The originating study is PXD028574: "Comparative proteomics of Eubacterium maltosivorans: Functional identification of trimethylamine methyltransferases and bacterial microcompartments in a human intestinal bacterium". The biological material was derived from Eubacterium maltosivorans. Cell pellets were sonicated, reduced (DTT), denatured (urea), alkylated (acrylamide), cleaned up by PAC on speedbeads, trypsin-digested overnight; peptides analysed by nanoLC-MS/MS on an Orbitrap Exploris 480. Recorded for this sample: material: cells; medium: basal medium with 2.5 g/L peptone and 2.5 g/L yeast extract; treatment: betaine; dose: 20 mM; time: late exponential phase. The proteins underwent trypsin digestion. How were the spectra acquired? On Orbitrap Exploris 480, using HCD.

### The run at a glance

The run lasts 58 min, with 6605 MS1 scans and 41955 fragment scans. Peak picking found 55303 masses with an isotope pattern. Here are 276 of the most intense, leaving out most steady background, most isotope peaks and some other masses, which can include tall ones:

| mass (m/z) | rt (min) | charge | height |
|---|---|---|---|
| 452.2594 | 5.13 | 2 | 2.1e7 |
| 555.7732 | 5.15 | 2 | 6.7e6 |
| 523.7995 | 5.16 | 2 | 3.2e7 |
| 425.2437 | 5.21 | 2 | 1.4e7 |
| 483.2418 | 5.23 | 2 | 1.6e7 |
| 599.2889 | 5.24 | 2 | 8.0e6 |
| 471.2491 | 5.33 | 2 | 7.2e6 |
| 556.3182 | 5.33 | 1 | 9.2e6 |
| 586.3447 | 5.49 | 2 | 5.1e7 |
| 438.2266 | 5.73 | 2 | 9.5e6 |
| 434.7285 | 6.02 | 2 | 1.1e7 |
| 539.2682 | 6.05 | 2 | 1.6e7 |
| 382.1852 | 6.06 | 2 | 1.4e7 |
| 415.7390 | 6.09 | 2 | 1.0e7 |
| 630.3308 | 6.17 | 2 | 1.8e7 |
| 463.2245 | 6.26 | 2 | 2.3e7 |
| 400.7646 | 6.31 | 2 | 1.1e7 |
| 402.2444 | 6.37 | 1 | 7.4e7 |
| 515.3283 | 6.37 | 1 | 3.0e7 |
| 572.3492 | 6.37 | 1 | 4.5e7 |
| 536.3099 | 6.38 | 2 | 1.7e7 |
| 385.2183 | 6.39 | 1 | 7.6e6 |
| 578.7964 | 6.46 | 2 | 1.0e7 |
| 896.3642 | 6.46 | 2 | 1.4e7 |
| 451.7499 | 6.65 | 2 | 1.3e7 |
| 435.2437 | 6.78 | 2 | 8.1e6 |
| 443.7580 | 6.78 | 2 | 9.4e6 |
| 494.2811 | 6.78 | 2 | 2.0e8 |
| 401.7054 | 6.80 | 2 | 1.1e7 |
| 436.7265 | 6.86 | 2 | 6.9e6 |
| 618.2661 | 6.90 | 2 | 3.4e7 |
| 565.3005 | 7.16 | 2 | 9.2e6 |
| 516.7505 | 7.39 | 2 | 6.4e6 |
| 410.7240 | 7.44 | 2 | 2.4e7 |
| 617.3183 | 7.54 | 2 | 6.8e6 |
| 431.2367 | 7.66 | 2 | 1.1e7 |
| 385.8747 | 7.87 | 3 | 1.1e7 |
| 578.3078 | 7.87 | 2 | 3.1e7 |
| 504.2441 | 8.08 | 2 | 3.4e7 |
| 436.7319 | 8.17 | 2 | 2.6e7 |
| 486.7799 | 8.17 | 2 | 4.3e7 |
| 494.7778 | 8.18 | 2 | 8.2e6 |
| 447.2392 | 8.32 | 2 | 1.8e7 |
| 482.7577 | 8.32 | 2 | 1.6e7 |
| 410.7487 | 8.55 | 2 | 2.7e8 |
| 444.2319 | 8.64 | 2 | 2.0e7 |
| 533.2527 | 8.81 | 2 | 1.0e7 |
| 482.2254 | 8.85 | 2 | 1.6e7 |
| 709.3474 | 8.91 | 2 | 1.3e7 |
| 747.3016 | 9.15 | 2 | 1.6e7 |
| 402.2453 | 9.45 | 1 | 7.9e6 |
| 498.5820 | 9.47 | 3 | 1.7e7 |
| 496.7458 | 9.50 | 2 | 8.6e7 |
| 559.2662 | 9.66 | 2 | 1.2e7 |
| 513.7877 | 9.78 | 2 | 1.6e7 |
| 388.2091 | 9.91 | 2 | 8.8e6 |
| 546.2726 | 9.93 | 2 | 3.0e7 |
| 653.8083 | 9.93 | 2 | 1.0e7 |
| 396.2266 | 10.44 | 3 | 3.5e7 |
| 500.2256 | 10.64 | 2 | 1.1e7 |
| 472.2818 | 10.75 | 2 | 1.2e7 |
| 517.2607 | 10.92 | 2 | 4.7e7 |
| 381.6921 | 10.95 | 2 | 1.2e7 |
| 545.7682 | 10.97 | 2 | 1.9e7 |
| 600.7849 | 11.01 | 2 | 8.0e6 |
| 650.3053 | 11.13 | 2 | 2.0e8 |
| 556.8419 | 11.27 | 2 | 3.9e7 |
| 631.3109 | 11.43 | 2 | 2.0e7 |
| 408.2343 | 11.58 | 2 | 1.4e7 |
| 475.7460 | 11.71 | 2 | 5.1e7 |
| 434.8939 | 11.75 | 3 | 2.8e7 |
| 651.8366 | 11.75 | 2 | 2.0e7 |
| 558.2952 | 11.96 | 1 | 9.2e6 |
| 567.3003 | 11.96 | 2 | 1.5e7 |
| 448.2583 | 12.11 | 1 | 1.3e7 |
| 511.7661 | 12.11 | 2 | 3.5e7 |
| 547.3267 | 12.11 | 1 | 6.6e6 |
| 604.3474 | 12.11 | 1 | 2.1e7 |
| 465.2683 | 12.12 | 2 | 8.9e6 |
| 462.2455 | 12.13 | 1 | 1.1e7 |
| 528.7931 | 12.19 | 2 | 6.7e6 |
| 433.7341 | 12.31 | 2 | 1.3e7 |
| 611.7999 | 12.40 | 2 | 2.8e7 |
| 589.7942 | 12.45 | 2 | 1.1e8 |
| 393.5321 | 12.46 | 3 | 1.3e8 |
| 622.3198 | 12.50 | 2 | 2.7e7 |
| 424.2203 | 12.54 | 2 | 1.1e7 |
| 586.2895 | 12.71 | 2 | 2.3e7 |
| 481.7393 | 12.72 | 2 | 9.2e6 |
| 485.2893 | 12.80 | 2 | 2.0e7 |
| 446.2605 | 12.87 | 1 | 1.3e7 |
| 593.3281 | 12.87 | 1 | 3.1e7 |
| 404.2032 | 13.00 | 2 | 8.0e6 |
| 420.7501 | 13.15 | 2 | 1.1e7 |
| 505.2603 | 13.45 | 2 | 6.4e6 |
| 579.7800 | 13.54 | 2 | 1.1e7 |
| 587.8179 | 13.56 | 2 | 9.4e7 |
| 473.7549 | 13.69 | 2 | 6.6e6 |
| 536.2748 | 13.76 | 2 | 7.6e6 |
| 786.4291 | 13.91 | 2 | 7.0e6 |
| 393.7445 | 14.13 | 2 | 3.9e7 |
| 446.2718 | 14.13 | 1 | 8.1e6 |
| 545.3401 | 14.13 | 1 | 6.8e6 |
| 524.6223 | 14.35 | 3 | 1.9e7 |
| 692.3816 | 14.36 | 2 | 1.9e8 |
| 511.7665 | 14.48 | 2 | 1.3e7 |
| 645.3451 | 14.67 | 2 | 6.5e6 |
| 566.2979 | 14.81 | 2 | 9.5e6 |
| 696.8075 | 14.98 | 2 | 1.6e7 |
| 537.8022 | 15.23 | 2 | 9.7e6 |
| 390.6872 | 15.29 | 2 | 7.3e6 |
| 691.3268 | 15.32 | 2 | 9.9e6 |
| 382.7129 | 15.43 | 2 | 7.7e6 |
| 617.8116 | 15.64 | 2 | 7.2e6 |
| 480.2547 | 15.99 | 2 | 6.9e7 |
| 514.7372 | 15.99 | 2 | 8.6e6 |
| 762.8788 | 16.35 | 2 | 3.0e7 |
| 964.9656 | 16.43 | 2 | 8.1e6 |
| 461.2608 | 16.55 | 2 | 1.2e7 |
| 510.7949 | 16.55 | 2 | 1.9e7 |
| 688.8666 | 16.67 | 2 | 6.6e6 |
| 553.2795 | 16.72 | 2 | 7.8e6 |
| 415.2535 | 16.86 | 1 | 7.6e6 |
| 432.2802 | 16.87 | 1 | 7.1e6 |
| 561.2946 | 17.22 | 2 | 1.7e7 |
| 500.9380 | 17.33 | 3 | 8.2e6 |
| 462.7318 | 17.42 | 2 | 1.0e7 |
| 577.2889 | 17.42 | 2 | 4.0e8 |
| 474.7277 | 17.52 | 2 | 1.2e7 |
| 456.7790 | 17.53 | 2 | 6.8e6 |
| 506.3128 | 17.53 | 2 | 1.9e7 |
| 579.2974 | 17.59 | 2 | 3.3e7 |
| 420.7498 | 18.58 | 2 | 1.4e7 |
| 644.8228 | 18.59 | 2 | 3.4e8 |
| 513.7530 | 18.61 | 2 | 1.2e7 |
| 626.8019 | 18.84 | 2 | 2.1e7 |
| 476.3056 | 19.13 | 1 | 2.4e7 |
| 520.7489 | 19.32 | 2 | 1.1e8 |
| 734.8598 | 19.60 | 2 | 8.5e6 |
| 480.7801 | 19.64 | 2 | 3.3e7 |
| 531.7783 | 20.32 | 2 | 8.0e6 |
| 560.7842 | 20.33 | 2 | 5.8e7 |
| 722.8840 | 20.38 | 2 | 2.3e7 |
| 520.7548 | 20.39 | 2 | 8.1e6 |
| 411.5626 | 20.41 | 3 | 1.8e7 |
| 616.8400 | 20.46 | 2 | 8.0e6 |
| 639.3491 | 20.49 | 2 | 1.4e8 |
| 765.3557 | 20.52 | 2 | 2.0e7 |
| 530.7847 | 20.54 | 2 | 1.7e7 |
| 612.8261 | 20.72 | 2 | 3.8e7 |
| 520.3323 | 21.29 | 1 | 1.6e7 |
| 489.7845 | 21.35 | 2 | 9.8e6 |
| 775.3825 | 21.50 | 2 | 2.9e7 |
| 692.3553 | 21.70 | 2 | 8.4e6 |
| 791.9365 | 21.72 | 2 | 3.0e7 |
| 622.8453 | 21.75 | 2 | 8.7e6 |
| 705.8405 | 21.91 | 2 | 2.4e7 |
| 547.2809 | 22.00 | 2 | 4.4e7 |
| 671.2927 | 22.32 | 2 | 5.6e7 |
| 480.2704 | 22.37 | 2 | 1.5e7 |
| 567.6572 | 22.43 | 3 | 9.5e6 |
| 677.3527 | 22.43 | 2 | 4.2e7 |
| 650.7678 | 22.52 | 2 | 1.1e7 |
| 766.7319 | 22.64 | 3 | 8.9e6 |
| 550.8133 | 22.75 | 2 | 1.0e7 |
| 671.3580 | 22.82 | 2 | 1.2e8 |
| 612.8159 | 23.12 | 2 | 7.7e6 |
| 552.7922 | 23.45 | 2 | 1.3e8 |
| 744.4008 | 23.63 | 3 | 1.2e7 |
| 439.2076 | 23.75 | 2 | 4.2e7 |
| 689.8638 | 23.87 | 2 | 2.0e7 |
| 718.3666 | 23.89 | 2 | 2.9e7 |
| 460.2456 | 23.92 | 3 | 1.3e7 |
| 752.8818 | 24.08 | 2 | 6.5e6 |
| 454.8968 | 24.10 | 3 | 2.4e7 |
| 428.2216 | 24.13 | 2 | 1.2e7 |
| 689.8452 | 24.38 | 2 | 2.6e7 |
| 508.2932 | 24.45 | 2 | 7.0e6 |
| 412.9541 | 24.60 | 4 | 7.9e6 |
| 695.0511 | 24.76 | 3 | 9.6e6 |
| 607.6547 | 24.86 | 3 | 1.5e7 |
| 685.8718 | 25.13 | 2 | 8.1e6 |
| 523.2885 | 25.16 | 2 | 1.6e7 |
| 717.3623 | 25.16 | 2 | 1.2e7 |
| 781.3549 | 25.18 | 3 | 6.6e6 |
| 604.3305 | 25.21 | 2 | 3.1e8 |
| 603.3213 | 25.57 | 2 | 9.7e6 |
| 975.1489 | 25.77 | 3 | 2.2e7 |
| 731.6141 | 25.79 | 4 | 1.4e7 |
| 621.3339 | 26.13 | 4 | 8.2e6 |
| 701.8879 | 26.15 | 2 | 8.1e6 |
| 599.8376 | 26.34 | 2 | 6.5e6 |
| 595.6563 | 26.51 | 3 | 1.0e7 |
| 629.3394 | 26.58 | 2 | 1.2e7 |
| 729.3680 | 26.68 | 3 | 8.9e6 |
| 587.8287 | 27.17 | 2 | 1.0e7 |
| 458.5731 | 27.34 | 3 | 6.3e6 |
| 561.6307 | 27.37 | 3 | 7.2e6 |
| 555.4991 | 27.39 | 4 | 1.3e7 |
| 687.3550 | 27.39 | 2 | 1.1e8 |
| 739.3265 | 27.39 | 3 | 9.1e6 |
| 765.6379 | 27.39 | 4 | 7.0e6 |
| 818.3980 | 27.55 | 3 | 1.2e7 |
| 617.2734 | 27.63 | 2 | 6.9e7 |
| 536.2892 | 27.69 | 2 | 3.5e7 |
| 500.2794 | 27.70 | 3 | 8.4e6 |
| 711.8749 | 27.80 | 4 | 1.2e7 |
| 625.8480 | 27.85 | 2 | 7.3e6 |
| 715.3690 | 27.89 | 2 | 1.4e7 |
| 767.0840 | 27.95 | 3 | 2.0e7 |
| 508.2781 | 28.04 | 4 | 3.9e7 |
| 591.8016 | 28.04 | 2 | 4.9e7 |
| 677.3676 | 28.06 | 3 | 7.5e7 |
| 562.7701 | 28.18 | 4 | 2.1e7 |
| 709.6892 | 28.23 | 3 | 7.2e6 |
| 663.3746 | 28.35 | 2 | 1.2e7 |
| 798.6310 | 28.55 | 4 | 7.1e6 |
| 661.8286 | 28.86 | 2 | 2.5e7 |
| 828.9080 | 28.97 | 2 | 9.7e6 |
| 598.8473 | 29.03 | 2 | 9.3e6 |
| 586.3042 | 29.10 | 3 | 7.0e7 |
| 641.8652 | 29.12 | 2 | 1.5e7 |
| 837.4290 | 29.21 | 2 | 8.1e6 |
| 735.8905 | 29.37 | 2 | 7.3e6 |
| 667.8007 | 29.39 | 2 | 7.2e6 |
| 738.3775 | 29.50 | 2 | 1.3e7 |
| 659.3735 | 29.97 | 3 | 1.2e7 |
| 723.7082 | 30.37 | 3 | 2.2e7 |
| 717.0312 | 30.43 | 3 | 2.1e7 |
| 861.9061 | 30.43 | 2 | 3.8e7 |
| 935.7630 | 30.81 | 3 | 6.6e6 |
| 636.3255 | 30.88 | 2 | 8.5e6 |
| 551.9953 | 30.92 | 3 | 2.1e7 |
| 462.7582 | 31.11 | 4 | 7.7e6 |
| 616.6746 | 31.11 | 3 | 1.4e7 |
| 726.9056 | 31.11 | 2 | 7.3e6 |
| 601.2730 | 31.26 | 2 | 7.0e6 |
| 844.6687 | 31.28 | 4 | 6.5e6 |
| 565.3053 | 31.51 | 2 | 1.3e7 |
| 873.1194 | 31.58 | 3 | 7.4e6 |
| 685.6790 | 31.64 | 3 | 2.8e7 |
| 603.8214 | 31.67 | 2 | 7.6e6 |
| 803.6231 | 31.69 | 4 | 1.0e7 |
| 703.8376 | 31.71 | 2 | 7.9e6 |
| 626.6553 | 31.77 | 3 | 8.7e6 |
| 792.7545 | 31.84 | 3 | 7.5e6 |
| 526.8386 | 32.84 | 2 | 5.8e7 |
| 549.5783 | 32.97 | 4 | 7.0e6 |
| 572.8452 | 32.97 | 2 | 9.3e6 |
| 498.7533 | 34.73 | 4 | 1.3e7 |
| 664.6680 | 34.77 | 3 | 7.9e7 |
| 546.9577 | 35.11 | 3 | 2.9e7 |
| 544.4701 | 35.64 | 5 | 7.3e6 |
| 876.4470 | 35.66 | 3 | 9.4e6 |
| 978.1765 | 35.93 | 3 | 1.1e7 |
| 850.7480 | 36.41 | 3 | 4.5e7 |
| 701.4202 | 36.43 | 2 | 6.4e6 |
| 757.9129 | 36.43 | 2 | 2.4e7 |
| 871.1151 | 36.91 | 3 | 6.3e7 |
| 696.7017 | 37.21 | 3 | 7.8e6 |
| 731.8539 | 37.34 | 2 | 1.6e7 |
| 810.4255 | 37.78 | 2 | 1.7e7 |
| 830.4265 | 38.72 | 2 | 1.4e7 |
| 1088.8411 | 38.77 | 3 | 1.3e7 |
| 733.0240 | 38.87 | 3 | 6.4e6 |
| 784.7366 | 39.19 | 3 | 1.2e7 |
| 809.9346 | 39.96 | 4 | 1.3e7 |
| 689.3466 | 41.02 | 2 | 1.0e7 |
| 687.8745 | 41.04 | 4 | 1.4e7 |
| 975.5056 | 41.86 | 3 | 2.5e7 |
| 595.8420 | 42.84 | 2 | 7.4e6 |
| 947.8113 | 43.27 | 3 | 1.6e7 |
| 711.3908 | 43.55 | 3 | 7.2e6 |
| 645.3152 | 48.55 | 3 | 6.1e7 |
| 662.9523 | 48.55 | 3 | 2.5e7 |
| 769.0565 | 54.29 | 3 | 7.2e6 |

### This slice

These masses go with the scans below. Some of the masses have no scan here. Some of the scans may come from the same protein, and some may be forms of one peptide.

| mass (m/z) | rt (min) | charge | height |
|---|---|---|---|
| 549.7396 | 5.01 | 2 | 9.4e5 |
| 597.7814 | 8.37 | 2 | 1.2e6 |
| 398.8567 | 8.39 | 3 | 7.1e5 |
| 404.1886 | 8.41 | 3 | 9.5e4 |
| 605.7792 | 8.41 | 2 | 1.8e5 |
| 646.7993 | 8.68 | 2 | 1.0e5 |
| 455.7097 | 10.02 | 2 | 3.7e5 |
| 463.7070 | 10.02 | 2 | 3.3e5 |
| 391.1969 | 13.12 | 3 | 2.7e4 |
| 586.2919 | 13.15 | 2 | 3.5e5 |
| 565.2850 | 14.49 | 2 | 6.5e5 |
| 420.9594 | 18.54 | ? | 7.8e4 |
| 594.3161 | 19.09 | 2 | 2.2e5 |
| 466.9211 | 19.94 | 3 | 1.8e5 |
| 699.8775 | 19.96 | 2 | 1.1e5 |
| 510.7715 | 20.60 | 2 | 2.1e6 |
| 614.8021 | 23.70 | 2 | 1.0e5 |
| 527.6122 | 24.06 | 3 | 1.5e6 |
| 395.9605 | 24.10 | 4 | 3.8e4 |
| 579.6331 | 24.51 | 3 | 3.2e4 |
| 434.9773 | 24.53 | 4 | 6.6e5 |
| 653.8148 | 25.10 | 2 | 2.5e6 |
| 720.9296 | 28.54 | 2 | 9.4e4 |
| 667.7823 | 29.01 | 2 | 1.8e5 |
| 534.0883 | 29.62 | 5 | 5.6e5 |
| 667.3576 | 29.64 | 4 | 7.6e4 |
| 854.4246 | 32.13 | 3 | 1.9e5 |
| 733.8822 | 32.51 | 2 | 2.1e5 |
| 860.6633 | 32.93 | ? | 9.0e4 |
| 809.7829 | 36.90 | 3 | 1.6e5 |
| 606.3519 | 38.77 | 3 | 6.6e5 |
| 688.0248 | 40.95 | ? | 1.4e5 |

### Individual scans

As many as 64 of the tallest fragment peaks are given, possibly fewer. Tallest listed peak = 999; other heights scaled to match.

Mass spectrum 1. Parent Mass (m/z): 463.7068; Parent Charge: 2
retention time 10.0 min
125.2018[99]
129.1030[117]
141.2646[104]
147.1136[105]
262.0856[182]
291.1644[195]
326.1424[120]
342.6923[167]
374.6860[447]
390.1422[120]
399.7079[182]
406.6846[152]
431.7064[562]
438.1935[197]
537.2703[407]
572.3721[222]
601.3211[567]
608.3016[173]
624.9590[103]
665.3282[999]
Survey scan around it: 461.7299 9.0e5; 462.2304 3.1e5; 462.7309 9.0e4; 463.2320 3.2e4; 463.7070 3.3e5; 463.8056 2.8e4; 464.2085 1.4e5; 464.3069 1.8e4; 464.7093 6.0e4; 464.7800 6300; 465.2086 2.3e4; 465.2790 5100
Peptide call: GGM(ox)GAVM(ox)GSK - 0.99
Assigned peaks:
125.2018[99] <?>
129.1030[117] <y(1)-H2O>
141.2646[104] <?>
147.1136[105] <y(1)>
262.0856[182] <b(3)>
291.1644[195] <y(3)>
326.1424[120] <b(5)-CH4SO>
342.6923[167] <?>
374.6860[447] <y(8)-CH4SO^2>
390.1422[120] <b(5)>
399.7079[182] <?>
406.6846[152] <y(8)^2>
431.7064[562] <parent-CH4SO^2>
438.1935[197] <y(4)>
537.2703[407] <y(5)>
572.3721[222] <?>
601.3211[567] <?>
608.3016[173] <y(6)>
624.9590[103] <?>
665.3282[999] <y(7)>

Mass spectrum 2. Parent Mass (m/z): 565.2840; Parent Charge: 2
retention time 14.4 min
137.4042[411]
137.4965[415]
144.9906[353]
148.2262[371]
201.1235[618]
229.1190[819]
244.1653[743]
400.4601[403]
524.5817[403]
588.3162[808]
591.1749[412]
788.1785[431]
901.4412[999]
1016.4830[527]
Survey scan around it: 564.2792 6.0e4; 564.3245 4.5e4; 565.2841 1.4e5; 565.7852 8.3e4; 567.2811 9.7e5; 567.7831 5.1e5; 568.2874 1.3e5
Peptide call: LDANQGWTPK - 0.90
Assigned peaks:
137.4042[411] <?>
137.4965[415] <?>
144.9906[353] <?>
148.2262[371] <?>
201.1235[618] <a(2)>
229.1190[819] <b(2)>
244.1653[743] <y(2)>
400.4601[403] <?>
524.5817[403] <?>
588.3162[808] <y(5)>
591.1749[412] <?>
788.1785[431] <?>
901.4412[999] <?>
1016.4830[527] <y(9)>

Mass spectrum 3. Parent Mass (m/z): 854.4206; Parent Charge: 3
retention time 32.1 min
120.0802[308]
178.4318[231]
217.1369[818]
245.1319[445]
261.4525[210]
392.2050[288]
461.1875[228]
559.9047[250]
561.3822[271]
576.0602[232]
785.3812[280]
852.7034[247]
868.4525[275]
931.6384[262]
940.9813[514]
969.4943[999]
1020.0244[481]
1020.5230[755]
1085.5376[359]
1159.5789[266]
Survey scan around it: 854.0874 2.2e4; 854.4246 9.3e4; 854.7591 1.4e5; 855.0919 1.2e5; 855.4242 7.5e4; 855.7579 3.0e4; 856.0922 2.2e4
Peptide call: MIFMTGPLTGTAASC(pam)SGRYEVVAK - 0.30
Assigned peaks:
120.0802[308] <imm(F)>
178.4318[231] <?>
217.1369[818] <a(2)>
245.1319[445] <b(2)>
261.4525[210] <?>
392.2050[288] <b(3)>
461.1875[228] <?>
559.9047[250] <?>
561.3822[271] <?>
576.0602[232] <?>
785.3812[280] <y(15)^2>
852.7034[247] <?>
868.4525[275] <?>
931.6384[262] <?>
940.9813[514] <y(18)^2>
969.4943[999] <y(19)^2>
1020.0244[481] <y(20)^2>
1020.5230[755] <y(20)^2 isotope>
1085.5376[359] <y(21)^2>
1159.5789[266] <?>

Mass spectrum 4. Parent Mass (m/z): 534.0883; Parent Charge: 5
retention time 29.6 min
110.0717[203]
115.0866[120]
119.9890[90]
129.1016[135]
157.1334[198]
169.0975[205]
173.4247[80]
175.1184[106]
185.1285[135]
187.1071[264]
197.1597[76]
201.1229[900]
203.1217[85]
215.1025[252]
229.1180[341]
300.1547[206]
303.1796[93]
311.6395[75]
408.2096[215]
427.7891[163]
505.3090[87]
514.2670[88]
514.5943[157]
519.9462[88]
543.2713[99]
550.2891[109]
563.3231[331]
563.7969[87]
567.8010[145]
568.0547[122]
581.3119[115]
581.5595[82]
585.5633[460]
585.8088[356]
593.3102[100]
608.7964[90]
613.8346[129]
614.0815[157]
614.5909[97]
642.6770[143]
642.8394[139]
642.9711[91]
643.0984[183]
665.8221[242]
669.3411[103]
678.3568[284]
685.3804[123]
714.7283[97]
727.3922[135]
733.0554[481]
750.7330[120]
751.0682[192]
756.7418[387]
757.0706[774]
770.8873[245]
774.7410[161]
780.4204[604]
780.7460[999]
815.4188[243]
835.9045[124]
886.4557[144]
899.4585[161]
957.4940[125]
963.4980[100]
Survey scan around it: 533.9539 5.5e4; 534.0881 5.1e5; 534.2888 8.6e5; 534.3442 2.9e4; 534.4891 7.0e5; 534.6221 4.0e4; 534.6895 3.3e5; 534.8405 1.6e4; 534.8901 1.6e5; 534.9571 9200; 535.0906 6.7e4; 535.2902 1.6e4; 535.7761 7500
Peptide call: VDLAAGTIKKEPLNMQAAHDFIGAR - 0.99
Assigned peaks:
110.0717[203] <imm(H)>
115.0866[120] <?>
119.9890[90] <?>
129.1016[135] <?>
157.1334[198] <?>
169.0975[205] <?>
173.4247[80] <?>
175.1184[106] <y(1)>
185.1285[135] <?>
187.1071[264] <a(2)>
197.1597[76] <?>
201.1229[900] <?>
203.1217[85] <?>
215.1025[252] <b(2)>
229.1180[341] <?>
300.1547[206] <internal-DLA>
303.1796[93] <y(3)>
311.6395[75] <?>
408.2096[215] <y(7)^2>
427.7891[163] <?>
505.3090[87] <?>
514.2670[88] <y(14)^3>
514.5943[157] <?>
519.9462[88] <?>
543.2713[99] <y(10)^2>
550.2891[109] <?>
563.3231[331] <y(5)>
563.7969[87] <?>
567.8010[145] <?>
568.0547[122] <?>
581.3119[115] <?>
581.5595[82] <?>
585.5633[460] <?>
585.8088[356] <?>
593.3102[100] <?>
608.7964[90] <y(11)^2>
613.8346[129] <?>
614.0815[157] <?>
614.5909[97] <?>
642.6770[143] <y(17)^3>
642.8394[139] <?>
642.9711[91] <?>
643.0984[183] <?>
665.8221[242] <y(12)^2>
669.3411[103] <?>
678.3568[284] <y(6)>
685.3804[123] <?>
714.7283[97] <?>
727.3922[135] <?>
733.0554[481] <y(20)^3>
750.7330[120] <?>
751.0682[192] <b(21)^3>
756.7418[387] <y(21)^3>
757.0706[774] <y(21)^3 isotope>
770.8873[245] <y(14)^2>
774.7410[161] <?>
780.4204[604] <y(22)^3>
780.7460[999] <?>
815.4188[243] <y(7)>
835.9045[124] <?>
886.4557[144] <y(8)>
899.4585[161] <y(16)^2>
957.4940[125] <y(9)>
963.4980[100] <y(17)^2>

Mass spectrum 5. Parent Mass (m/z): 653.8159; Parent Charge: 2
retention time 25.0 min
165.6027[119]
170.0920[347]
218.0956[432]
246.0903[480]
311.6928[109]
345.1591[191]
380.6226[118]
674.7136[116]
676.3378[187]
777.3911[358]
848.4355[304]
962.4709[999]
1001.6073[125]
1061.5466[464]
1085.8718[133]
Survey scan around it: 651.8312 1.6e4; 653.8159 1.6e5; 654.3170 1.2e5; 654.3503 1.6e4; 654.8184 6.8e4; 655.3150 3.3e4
Peptide call: NMVNATMEGLAR - 0.90
Assigned peaks:
165.6027[119] <?>
170.0920[347] <?>
218.0956[432] <a(2)>
246.0903[480] <b(2)>
311.6928[109] <?>
345.1591[191] <b(3)>
380.6226[118] <?>
674.7136[116] <?>
676.3378[187] <y(6)>
777.3911[358] <y(7)>
848.4355[304] <y(8)>
962.4709[999] <y(9)>
1001.6073[125] <?>
1061.5466[464] <y(10)>
1085.8718[133] <?>

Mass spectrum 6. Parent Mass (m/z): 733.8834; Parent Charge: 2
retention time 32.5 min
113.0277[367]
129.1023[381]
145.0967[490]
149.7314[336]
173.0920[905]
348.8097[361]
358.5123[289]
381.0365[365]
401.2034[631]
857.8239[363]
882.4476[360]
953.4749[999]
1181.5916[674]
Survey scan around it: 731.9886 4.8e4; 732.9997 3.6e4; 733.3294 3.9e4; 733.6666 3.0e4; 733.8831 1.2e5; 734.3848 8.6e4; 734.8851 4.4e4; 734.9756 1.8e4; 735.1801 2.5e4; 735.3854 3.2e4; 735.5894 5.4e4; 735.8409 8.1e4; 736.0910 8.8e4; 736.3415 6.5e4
Peptide call: TAIDIAC(pam)YDLIGK - 0.35
Assigned peaks:
113.0277[367] <?>
129.1023[381] <y(1)-H2O>
145.0967[490] <a(2)>
149.7314[336] <?>
173.0920[905] <b(2)>
348.8097[361] <?>
358.5123[289] <?>
381.0365[365] <?>
401.2034[631] <b(4)>
857.8239[363] <?>
882.4476[360] <y(7)>
953.4749[999] <y(8)>
1181.5916[674] <y(10)>

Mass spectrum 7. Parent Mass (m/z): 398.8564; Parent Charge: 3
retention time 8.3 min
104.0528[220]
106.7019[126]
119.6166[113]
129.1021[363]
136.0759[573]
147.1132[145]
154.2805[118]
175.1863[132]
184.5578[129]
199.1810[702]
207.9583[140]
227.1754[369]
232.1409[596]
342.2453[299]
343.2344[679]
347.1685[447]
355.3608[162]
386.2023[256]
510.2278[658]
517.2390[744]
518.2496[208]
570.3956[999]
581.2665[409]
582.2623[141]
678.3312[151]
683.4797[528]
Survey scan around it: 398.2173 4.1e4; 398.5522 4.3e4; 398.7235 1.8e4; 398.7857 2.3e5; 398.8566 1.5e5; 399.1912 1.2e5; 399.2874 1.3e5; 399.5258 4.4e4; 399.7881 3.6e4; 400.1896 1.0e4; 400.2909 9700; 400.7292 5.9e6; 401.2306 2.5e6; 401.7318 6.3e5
Peptide call: KQEMPAYDGR - 0.99
Assigned peaks:
104.0528[220] <imm(M)>
106.7019[126] <?>
119.6166[113] <?>
129.1021[363] <?>
136.0759[573] <imm(Y)>
147.1132[145] <?>
154.2805[118] <?>
175.1863[132] <?>
184.5578[129] <?>
199.1810[702] <?>
207.9583[140] <?>
227.1754[369] <?>
232.1409[596] <y(2)>
342.2453[299] <?>
343.2344[679] <?>
347.1685[447] <y(3)>
355.3608[162] <?>
386.2023[256] <b(3)>
510.2278[658] <y(4)>
517.2390[744] <b(4)>
518.2496[208] <?>
570.3956[999] <?>
581.2665[409] <y(5)>
582.2623[141] <?>
678.3312[151] <y(6)>
683.4797[528] <?>

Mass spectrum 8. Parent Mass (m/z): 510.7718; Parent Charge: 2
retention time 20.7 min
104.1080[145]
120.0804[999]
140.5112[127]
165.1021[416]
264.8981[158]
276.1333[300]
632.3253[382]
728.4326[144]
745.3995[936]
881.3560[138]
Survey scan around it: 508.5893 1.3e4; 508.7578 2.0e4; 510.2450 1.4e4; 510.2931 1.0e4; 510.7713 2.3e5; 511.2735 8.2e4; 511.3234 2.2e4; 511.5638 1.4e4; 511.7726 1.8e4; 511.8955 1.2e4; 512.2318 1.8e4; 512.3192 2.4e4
Peptide call: FQLGEGIEK - 0.90
Assigned peaks:
104.1080[145] <?>
120.0804[999] <imm(F)>
140.5112[127] <?>
165.1021[416] <?>
264.8981[158] <?>
276.1333[300] <b(2)>
632.3253[382] <y(6)>
728.4326[144] <?>
745.3995[936] <b(7)>
881.3560[138] <?>

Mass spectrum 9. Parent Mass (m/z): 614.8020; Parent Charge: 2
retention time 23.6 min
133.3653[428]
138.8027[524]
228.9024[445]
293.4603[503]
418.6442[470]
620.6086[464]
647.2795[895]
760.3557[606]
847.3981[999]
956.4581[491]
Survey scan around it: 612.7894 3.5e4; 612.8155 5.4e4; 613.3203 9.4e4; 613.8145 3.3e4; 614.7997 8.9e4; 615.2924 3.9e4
Peptide call: NGPLSIMPDER - 0.90
Assigned peaks:
133.3653[428] <?>
138.8027[524] <?>
228.9024[445] <?>
293.4603[503] <?>
418.6442[470] <?>
620.6086[464] <?>
647.2795[895] <y(5)>
760.3557[606] <y(6)>
847.3981[999] <y(7)>
956.4581[491] <?>

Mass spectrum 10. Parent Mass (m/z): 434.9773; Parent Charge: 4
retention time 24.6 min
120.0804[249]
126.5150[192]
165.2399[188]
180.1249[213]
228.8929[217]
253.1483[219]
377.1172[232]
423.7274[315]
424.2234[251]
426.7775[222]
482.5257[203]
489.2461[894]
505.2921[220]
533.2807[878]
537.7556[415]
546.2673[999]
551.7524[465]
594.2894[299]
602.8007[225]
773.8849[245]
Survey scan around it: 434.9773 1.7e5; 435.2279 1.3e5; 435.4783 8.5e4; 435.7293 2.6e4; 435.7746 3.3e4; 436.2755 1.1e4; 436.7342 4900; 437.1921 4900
Peptide call: QRTFLNMSRDELAR - 0.90
Assigned peaks:
120.0804[249] <imm(F)>
126.5150[192] <?>
165.2399[188] <?>
180.1249[213] <y(3)^2>
228.8929[217] <?>
253.1483[219] <?>
377.1172[232] <?>
423.7274[315] <y(7)^2>
424.2234[251] <?>
426.7775[222] <?>
482.5257[203] <?>
489.2461[894] <y(8)^2>
505.2921[220] <a(4)>
533.2807[878] <b(4)>
537.7556[415] <y(9)-NH3^2>
546.2673[999] <y(9)^2>
551.7524[465] <?>
594.2894[299] <y(10)-NH3^2>
602.8007[225] <y(10)^2>
773.8849[245] <?>

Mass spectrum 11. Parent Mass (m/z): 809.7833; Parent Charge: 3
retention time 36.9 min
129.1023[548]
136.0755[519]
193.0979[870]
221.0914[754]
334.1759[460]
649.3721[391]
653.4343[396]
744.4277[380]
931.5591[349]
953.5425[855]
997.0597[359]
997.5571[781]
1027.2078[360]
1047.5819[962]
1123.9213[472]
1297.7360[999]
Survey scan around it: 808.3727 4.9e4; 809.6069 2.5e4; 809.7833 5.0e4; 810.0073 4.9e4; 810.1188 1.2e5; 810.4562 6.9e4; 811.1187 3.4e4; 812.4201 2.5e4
Peptide call: GYLTSPEVLGIPLKTDPLVTEGK - 0.90
Assigned peaks:
129.1023[548] <y(1)-H2O>
136.0755[519] <imm(Y)>
193.0979[870] <a(2)>
221.0914[754] <b(2)>
334.1759[460] <b(3)>
649.3721[391] <y(12)^2>
653.4343[396] <?>
744.4277[380] <?>
931.5591[349] <?>
953.5425[855] <y(18)^2>
997.0597[359] <y(19)^2>
997.5571[781] <b(19)^2>
1027.2078[360] <?>
1047.5819[962] <y(20)^2>
1123.9213[472] <?>
1297.7360[999] <y(12)>

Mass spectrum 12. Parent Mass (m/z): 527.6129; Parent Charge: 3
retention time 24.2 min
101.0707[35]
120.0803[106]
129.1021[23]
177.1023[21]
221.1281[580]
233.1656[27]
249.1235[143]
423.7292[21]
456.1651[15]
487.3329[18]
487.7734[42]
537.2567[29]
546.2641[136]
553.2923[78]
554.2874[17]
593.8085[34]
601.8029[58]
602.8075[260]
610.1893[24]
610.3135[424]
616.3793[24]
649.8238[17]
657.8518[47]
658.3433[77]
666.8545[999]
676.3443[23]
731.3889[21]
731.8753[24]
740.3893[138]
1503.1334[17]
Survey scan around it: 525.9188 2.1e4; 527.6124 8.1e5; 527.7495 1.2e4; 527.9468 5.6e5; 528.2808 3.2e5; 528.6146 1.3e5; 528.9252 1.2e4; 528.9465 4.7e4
Peptide call: TFLNMSRDELARK - 0.98
Assigned peaks:
101.0707[35] <?>
120.0803[106] <imm(F)>
129.1021[23] <y(1)-H2O>
177.1023[21] <?>
221.1281[580] <a(2)>
233.1656[27] <?>
249.1235[143] <b(2)>
423.7292[21] <?>
456.1651[15] <?>
487.3329[18] <y(4)>
487.7734[42] <y(8)^2>
537.2567[29] <?>
546.2641[136] <?>
553.2923[78] <y(9)^2>
554.2874[17] <?>
593.8085[34] <?>
601.8029[58] <y(10)-NH3^2>
602.8075[260] <?>
610.1893[24] <?>
610.3135[424] <y(10)^2>
616.3793[24] <y(5)>
649.8238[17] <?>
657.8518[47] <y(11)-H2O^2>
658.3433[77] <y(11)-NH3^2>
666.8545[999] <y(11)^2>
676.3443[23] <?>
731.3889[21] <y(12)-H2O^2>
731.8753[24] <y(12)-NH3^2>
740.3893[138] <y(12)^2>
1503.1334[17] <?>

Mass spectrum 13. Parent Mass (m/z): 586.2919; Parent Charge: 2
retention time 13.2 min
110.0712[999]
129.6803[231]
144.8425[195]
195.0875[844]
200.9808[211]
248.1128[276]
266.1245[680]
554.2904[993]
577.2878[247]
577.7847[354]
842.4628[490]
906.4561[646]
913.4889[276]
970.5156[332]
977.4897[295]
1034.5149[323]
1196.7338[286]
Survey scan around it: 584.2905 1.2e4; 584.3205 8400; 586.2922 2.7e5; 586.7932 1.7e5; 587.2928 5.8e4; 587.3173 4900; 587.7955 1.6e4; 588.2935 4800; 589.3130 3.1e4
Peptide call: HGAPELSM(ox)SVK - 0.90
Assigned peaks:
110.0712[999] <imm(H)>
129.6803[231] <?>
144.8425[195] <?>
195.0875[844] <b(2)>
200.9808[211] <?>
248.1128[276] <b(3)-H2O>
266.1245[680] <b(3)>
554.2904[993] <parent-CH4SO^2>
577.2878[247] <parent-H2O^2>
577.7847[354] <parent-NH3^2>
842.4628[490] <y(8)-CH4SO>
906.4561[646] <y(8)>
913.4889[276] <?>
970.5156[332] <y(10)-CH4SO>
977.4897[295] <y(9)>
1034.5149[323] <y(10)>
1196.7338[286] <?>

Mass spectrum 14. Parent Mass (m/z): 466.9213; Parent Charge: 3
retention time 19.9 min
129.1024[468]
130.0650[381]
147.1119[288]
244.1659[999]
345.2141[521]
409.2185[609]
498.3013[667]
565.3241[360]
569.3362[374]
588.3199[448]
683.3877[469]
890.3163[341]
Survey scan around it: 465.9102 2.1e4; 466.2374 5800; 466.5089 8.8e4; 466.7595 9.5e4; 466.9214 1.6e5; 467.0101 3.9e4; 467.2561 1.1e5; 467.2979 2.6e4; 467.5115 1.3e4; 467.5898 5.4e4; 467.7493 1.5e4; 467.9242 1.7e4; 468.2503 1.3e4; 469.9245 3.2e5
Compared with scan 2, the neutral mass is about 269.19 Da heavier. The peaks in common include that scan's y(2) and y(5). Shifted by that mass: that scan's b(2) to 498.3013 (b(4) here).
Peptide call: IRLDANQGWTPK - 0.99
Assigned peaks:
129.1024[468] <y(1)-H2O>
130.0650[381] <?>
147.1119[288] <y(1)>
244.1659[999] <y(2)>
345.2141[521] <y(3)>
409.2185[609] <?>
498.3013[667] <b(4)>
565.3241[360] <?>
569.3362[374] <b(5)>
588.3199[448] <y(5)>
683.3877[469] <b(6)>
890.3163[341] <?>

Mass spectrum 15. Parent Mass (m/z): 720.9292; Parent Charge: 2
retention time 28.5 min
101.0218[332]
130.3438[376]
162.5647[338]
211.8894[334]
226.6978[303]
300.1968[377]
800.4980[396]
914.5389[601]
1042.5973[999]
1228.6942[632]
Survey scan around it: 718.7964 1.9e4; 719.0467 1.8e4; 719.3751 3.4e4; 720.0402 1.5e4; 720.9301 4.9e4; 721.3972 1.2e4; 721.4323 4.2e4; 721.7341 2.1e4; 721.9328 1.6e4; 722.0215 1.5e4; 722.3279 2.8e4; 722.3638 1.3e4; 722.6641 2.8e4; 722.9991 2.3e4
Peptide call: VLSVQNGTAVLALR - 0.90
Assigned peaks:
101.0218[332] <?>
130.3438[376] <?>
162.5647[338] <?>
211.8894[334] <?>
226.6978[303] <?>
300.1968[377] <?>
800.4980[396] <y(8)>
914.5389[601] <y(9)>
1042.5973[999] <y(10)>
1228.6942[632] <y(12)>

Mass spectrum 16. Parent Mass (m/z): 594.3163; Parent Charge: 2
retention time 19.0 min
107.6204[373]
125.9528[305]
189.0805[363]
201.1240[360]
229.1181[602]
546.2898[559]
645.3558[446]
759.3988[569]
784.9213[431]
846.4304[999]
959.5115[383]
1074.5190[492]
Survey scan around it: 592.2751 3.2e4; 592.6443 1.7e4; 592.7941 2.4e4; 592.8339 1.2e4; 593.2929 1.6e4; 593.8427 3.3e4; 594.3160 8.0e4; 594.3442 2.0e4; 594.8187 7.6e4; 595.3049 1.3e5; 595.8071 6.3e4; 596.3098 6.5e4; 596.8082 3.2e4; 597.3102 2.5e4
Peptide call: IDLSNVTGSGPK - 0.90
Assigned peaks:
107.6204[373] <?>
125.9528[305] <?>
189.0805[363] <?>
201.1240[360] <a(2)>
229.1181[602] <b(2)>
546.2898[559] <y(6)>
645.3558[446] <y(7)>
759.3988[569] <y(8)>
784.9213[431] <?>
846.4304[999] <y(9)>
959.5115[383] <y(10)>
1074.5190[492] <?>

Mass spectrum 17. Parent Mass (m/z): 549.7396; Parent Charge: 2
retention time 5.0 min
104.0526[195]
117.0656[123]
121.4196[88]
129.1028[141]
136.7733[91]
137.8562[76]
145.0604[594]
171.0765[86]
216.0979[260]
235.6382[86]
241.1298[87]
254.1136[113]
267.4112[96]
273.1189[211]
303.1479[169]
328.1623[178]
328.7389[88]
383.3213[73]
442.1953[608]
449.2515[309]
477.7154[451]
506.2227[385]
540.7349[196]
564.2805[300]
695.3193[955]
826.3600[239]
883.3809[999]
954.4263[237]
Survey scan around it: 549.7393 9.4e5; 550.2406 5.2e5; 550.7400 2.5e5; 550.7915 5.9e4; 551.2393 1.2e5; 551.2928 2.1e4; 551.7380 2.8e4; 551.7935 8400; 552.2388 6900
Peptide call: SGAGMMDC(pam)KK - 0.75
Assigned peaks:
104.0526[195] <imm(M)>
117.0656[123] <a(2)>
121.4196[88] <?>
129.1028[141] <y(1)-H2O>
136.7733[91] <?>
137.8562[76] <?>
145.0604[594] <b(2)>
171.0765[86] <?>
216.0979[260] <b(3)>
235.6382[86] <?>
241.1298[87] <?>
254.1136[113] <?>
267.4112[96] <?>
273.1189[211] <b(4)>
303.1479[169] <internal-C(pam)K>
328.1623[178] <?>
328.7389[88] <?>
383.3213[73] <?>
442.1953[608] <y(7)^2>
449.2515[309] <y(3)>
477.7154[451] <y(8)^2>
506.2227[385] <y(9)^2>
540.7349[196] <parent-H2O^2>
564.2805[300] <y(4)>
695.3193[955] <y(5)>
826.3600[239] <y(6)>
883.3809[999] <y(7)>
954.4263[237] <y(8)>

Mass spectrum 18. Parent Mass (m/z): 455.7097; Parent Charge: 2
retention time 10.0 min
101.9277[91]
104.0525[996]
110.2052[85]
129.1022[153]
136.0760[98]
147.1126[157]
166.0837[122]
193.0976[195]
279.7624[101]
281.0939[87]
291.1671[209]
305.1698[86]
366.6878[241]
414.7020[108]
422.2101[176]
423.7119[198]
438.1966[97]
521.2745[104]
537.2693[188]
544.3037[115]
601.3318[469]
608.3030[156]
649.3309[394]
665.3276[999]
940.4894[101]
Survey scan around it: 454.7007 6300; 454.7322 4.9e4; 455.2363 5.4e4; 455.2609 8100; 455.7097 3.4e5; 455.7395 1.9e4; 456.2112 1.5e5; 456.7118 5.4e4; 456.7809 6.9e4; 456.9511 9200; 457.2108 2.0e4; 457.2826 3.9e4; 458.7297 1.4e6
Compared with scan 1, the neutral mass is about 15.99 Da lighter. Recurring here: scan 1's y(1), y(3), y(4), y(5), y(6) and y(7).
Peptide call: GGMGAVM(ox)GSK - 0.90 or GGM(ox)GAVMGSK - 0.10
Positional isomers that this scan does not fully resolve.
Assigned peaks for the first candidate:
101.9277[91] <?>
104.0525[996] <imm(M)>
110.2052[85] <?>
129.1022[153] <y(1)-H2O>
136.0760[98] <?>
147.1126[157] <y(1)>
166.0837[122] <?>
193.0976[195] <?>
279.7624[101] <?>
281.0939[87] <?>
291.1671[209] <y(3)>
305.1698[86] <?>
366.6878[241] <?>
414.7020[108] <?>
422.2101[176] <?>
423.7119[198] <parent-CH4SO^2>
438.1966[97] <y(4)>
521.2745[104] <?>
537.2693[188] <y(5)>
544.3037[115] <?>
601.3318[469] <y(7)-CH4SO>
608.3030[156] <y(6)>
649.3309[394] <?>
665.3276[999] <y(7)>
940.4894[101] <?>

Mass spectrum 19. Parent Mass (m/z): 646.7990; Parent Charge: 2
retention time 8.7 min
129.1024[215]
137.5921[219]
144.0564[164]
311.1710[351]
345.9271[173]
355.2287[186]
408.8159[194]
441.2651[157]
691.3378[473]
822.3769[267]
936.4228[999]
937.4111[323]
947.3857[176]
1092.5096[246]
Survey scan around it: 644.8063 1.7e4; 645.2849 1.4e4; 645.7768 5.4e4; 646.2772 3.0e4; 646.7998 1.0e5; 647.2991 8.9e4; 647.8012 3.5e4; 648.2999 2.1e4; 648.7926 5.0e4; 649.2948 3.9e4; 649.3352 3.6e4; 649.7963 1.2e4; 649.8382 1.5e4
Peptide call: EAGVNMTENTAR - 0.90
Assigned peaks:
129.1024[215] <?>
137.5921[219] <?>
144.0564[164] <?>
311.1710[351] <?>
345.9271[173] <?>
355.2287[186] <?>
408.8159[194] <?>
441.2651[157] <?>
691.3378[473] <y(6)>
822.3769[267] <y(7)>
936.4228[999] <y(8)>
937.4111[323] <?>
947.3857[176] <?>
1092.5096[246] <y(10)>

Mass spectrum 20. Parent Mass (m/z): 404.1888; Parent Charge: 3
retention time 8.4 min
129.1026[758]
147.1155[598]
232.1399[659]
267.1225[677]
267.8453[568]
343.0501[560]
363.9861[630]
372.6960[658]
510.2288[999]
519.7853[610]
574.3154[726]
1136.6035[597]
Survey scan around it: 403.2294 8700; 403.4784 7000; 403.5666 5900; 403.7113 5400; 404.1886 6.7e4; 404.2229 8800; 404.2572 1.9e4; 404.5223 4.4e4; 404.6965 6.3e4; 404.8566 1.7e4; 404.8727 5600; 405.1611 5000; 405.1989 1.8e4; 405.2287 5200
Peptide call: KQEM(ox)PAYDGR - 0.90
Assigned peaks:
129.1026[758] <?>
147.1155[598] <?>
232.1399[659] <y(2)>
267.1225[677] <b(4)^2>
267.8453[568] <?>
343.0501[560] <?>
363.9861[630] <?>
372.6960[658] <?>
510.2288[999] <y(4)>
519.7853[610] <?>
574.3154[726] <?>
1136.6035[597] <?>

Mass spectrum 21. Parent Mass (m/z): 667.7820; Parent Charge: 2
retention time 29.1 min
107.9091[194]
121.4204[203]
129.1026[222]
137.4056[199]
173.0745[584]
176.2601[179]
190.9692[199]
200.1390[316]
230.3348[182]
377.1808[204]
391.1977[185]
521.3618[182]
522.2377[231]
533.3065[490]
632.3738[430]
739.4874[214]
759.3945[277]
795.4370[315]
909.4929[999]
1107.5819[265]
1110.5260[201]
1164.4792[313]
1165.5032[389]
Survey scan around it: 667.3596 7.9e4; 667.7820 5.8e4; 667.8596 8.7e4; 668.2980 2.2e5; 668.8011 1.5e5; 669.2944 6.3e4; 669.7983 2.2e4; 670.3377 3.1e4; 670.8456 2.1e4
Peptide call: unassigned

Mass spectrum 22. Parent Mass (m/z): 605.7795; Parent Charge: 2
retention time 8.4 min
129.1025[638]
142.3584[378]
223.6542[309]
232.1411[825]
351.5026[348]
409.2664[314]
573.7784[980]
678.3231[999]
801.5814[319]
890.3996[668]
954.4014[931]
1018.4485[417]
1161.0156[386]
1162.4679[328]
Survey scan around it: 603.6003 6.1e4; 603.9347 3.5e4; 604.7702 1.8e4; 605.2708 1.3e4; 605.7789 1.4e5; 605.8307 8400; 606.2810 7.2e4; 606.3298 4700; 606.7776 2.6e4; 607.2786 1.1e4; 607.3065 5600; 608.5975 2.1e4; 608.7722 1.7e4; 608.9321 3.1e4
Peptide call: KQEM(ox)PAYDGR - 0.90
Assigned peaks:
129.1025[638] <?>
142.3584[378] <?>
223.6542[309] <?>
232.1411[825] <y(2)>
351.5026[348] <?>
409.2664[314] <?>
573.7784[980] <parent-CH4SO^2>
678.3231[999] <y(6)>
801.5814[319] <?>
890.3996[668] <y(8)-CH4SO>
954.4014[931] <y(8)>
1018.4485[417] <b(9)-H2O>
1161.0156[386] <?>
1162.4679[328] <?>

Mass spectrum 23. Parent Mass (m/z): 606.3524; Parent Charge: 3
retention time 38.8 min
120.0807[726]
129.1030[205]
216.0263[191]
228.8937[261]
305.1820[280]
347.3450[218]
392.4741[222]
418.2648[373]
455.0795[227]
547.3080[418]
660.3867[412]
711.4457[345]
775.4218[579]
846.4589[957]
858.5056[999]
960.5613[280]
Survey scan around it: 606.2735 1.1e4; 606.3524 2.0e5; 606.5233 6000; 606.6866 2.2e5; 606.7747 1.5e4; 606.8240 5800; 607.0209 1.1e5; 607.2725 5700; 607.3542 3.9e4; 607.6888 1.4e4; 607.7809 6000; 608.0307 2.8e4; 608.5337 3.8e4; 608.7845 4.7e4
Peptide call: KIGITPTFLADIELGTK - 0.99
Assigned peaks:
120.0807[726] <imm(F)>
129.1030[205] <y(1)-H2O>
216.0263[191] <?>
228.8937[261] <?>
305.1820[280] <y(3)>
347.3450[218] <?>
392.4741[222] <?>
418.2648[373] <y(4)>
455.0795[227] <?>
547.3080[418] <y(5)>
660.3867[412] <y(6)>
711.4457[345] <b(7)>
775.4218[579] <y(7)>
846.4589[957] <y(8)>
858.5056[999] <b(8)>
960.5613[280] <?>

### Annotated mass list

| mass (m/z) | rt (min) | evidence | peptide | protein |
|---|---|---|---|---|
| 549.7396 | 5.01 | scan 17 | SGAGMMDC(pam)KK (uncertain) | tsf, if the peptide is right |
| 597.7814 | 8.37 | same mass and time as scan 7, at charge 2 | KQEMPAYDGR | Aldehyde ferredoxin oxidoreductase (A0A4P9C438) |
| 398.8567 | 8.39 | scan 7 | KQEMPAYDGR | Aldehyde ferredoxin oxidoreductase (A0A4P9C438) |
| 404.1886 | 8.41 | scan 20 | KQEM(ox)PAYDGR | Aldehyde ferredoxin oxidoreductase (A0A4P9C438) |
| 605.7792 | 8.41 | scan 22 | KQEM(ox)PAYDGR | Aldehyde ferredoxin oxidoreductase (A0A4P9C438) |
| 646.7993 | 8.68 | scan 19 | EAGVNMTENTAR | ligA |
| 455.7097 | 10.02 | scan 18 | GGMGAVM(ox)GSK (site uncertain) | Aldehyde ferredoxin oxidoreductase (A0A4P9C438) |
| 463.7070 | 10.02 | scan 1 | GGM(ox)GAVM(ox)GSK | Aldehyde ferredoxin oxidoreductase (A0A4P9C438) |
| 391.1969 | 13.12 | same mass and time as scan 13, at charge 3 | HGAPELSM(ox)SVK | Aldehyde ferredoxin oxidoreductase (A0A4P9C438) |
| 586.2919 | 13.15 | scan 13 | HGAPELSM(ox)SVK | Aldehyde ferredoxin oxidoreductase (A0A4P9C438) |
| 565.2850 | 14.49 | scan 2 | LDANQGWTPK | Dipeptide epimerase (A0A4P9C774) |
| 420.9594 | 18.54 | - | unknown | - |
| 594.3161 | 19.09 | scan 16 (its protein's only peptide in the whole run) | IDLSNVTGSGPK | Dihydrolipoamide acetyltransferase component of pyruvate dehydrogenase complex (A0A4P9C7M7) (rests on one peptide) |
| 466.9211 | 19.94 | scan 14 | IRLDANQGWTPK | Dipeptide epimerase (A0A4P9C774) |
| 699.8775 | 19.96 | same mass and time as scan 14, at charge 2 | IRLDANQGWTPK | Dipeptide epimerase (A0A4P9C774) |
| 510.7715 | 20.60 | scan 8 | FQLGEGIEK | tsf |
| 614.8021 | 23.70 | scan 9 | NGPLSIMPDER | Stage 0 sporulation protein A homolog (A0A4V1GLW7) |
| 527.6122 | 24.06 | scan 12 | TFLNMSRDELARK | XRE family transcriptional regulator (A0A4P9CA74) |
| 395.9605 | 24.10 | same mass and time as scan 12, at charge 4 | TFLNMSRDELARK | XRE family transcriptional regulator (A0A4P9CA74) |
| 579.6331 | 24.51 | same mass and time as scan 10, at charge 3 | QRTFLNMSRDELAR | XRE family transcriptional regulator (A0A4P9CA74) |
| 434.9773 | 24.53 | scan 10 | QRTFLNMSRDELAR | XRE family transcriptional regulator (A0A4P9CA74) |
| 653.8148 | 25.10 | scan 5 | NMVNATMEGLAR | rpsE |
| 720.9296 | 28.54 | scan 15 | VLSVQNGTAVLALR | DUF2344 domain-containing protein (A0A4P9C4W8) |
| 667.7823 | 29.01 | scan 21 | unknown | - |
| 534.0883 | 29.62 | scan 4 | VDLAAGTIKKEPLNMQAAHDFIGAR | Aldehyde ferredoxin oxidoreductase (A0A4P9C438) |
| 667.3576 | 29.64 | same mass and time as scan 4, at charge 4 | VDLAAGTIKKEPLNMQAAHDFIGAR | Aldehyde ferredoxin oxidoreductase (A0A4P9C438) |
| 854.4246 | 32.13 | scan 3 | MIFMTGPLTGTAASC(pam)SGRYEVVAK (only a guess) | Aldehyde ferredoxin oxidoreductase (A0A4P9C438), if the peptide is right |
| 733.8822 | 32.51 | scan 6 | TAIDIAC(pam)YDLIGK (only a guess) | Dipeptide epimerase (A0A4P9C774), if the peptide is right |
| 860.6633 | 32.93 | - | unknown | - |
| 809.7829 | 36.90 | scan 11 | GYLTSPEVLGIPLKTDPLVTEGK | Aldehyde ferredoxin oxidoreductase (A0A4P9C438) |
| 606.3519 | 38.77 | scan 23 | KIGITPTFLADIELGTK | XRE family transcriptional regulator (A0A4P9CA74) |
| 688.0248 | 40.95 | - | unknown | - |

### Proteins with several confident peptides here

- Scans 1, 4, 7, 11, 13, 18, 20 and 22: 5 peptides of Aldehyde ferredoxin oxidoreductase (CPZ25_002030, A0A4P9C438). These scans cover residues 11-35, 186-195, 411-431 and 452-474 of its 598 residues. Scan 3 may belong here too.
- Scans 2 and 14: 2 peptides of Dipeptide epimerase (CPZ25_008125, A0A4P9C774). These scans cover residues 186-197 of its 354 residues. Scan 6 may belong here too.
- Scans 10, 12 and 23: 3 peptides of XRE family transcriptional regulator (CPZ25_014255, A0A4P9CA74). These scans cover residues 16-46 of its 112 residues.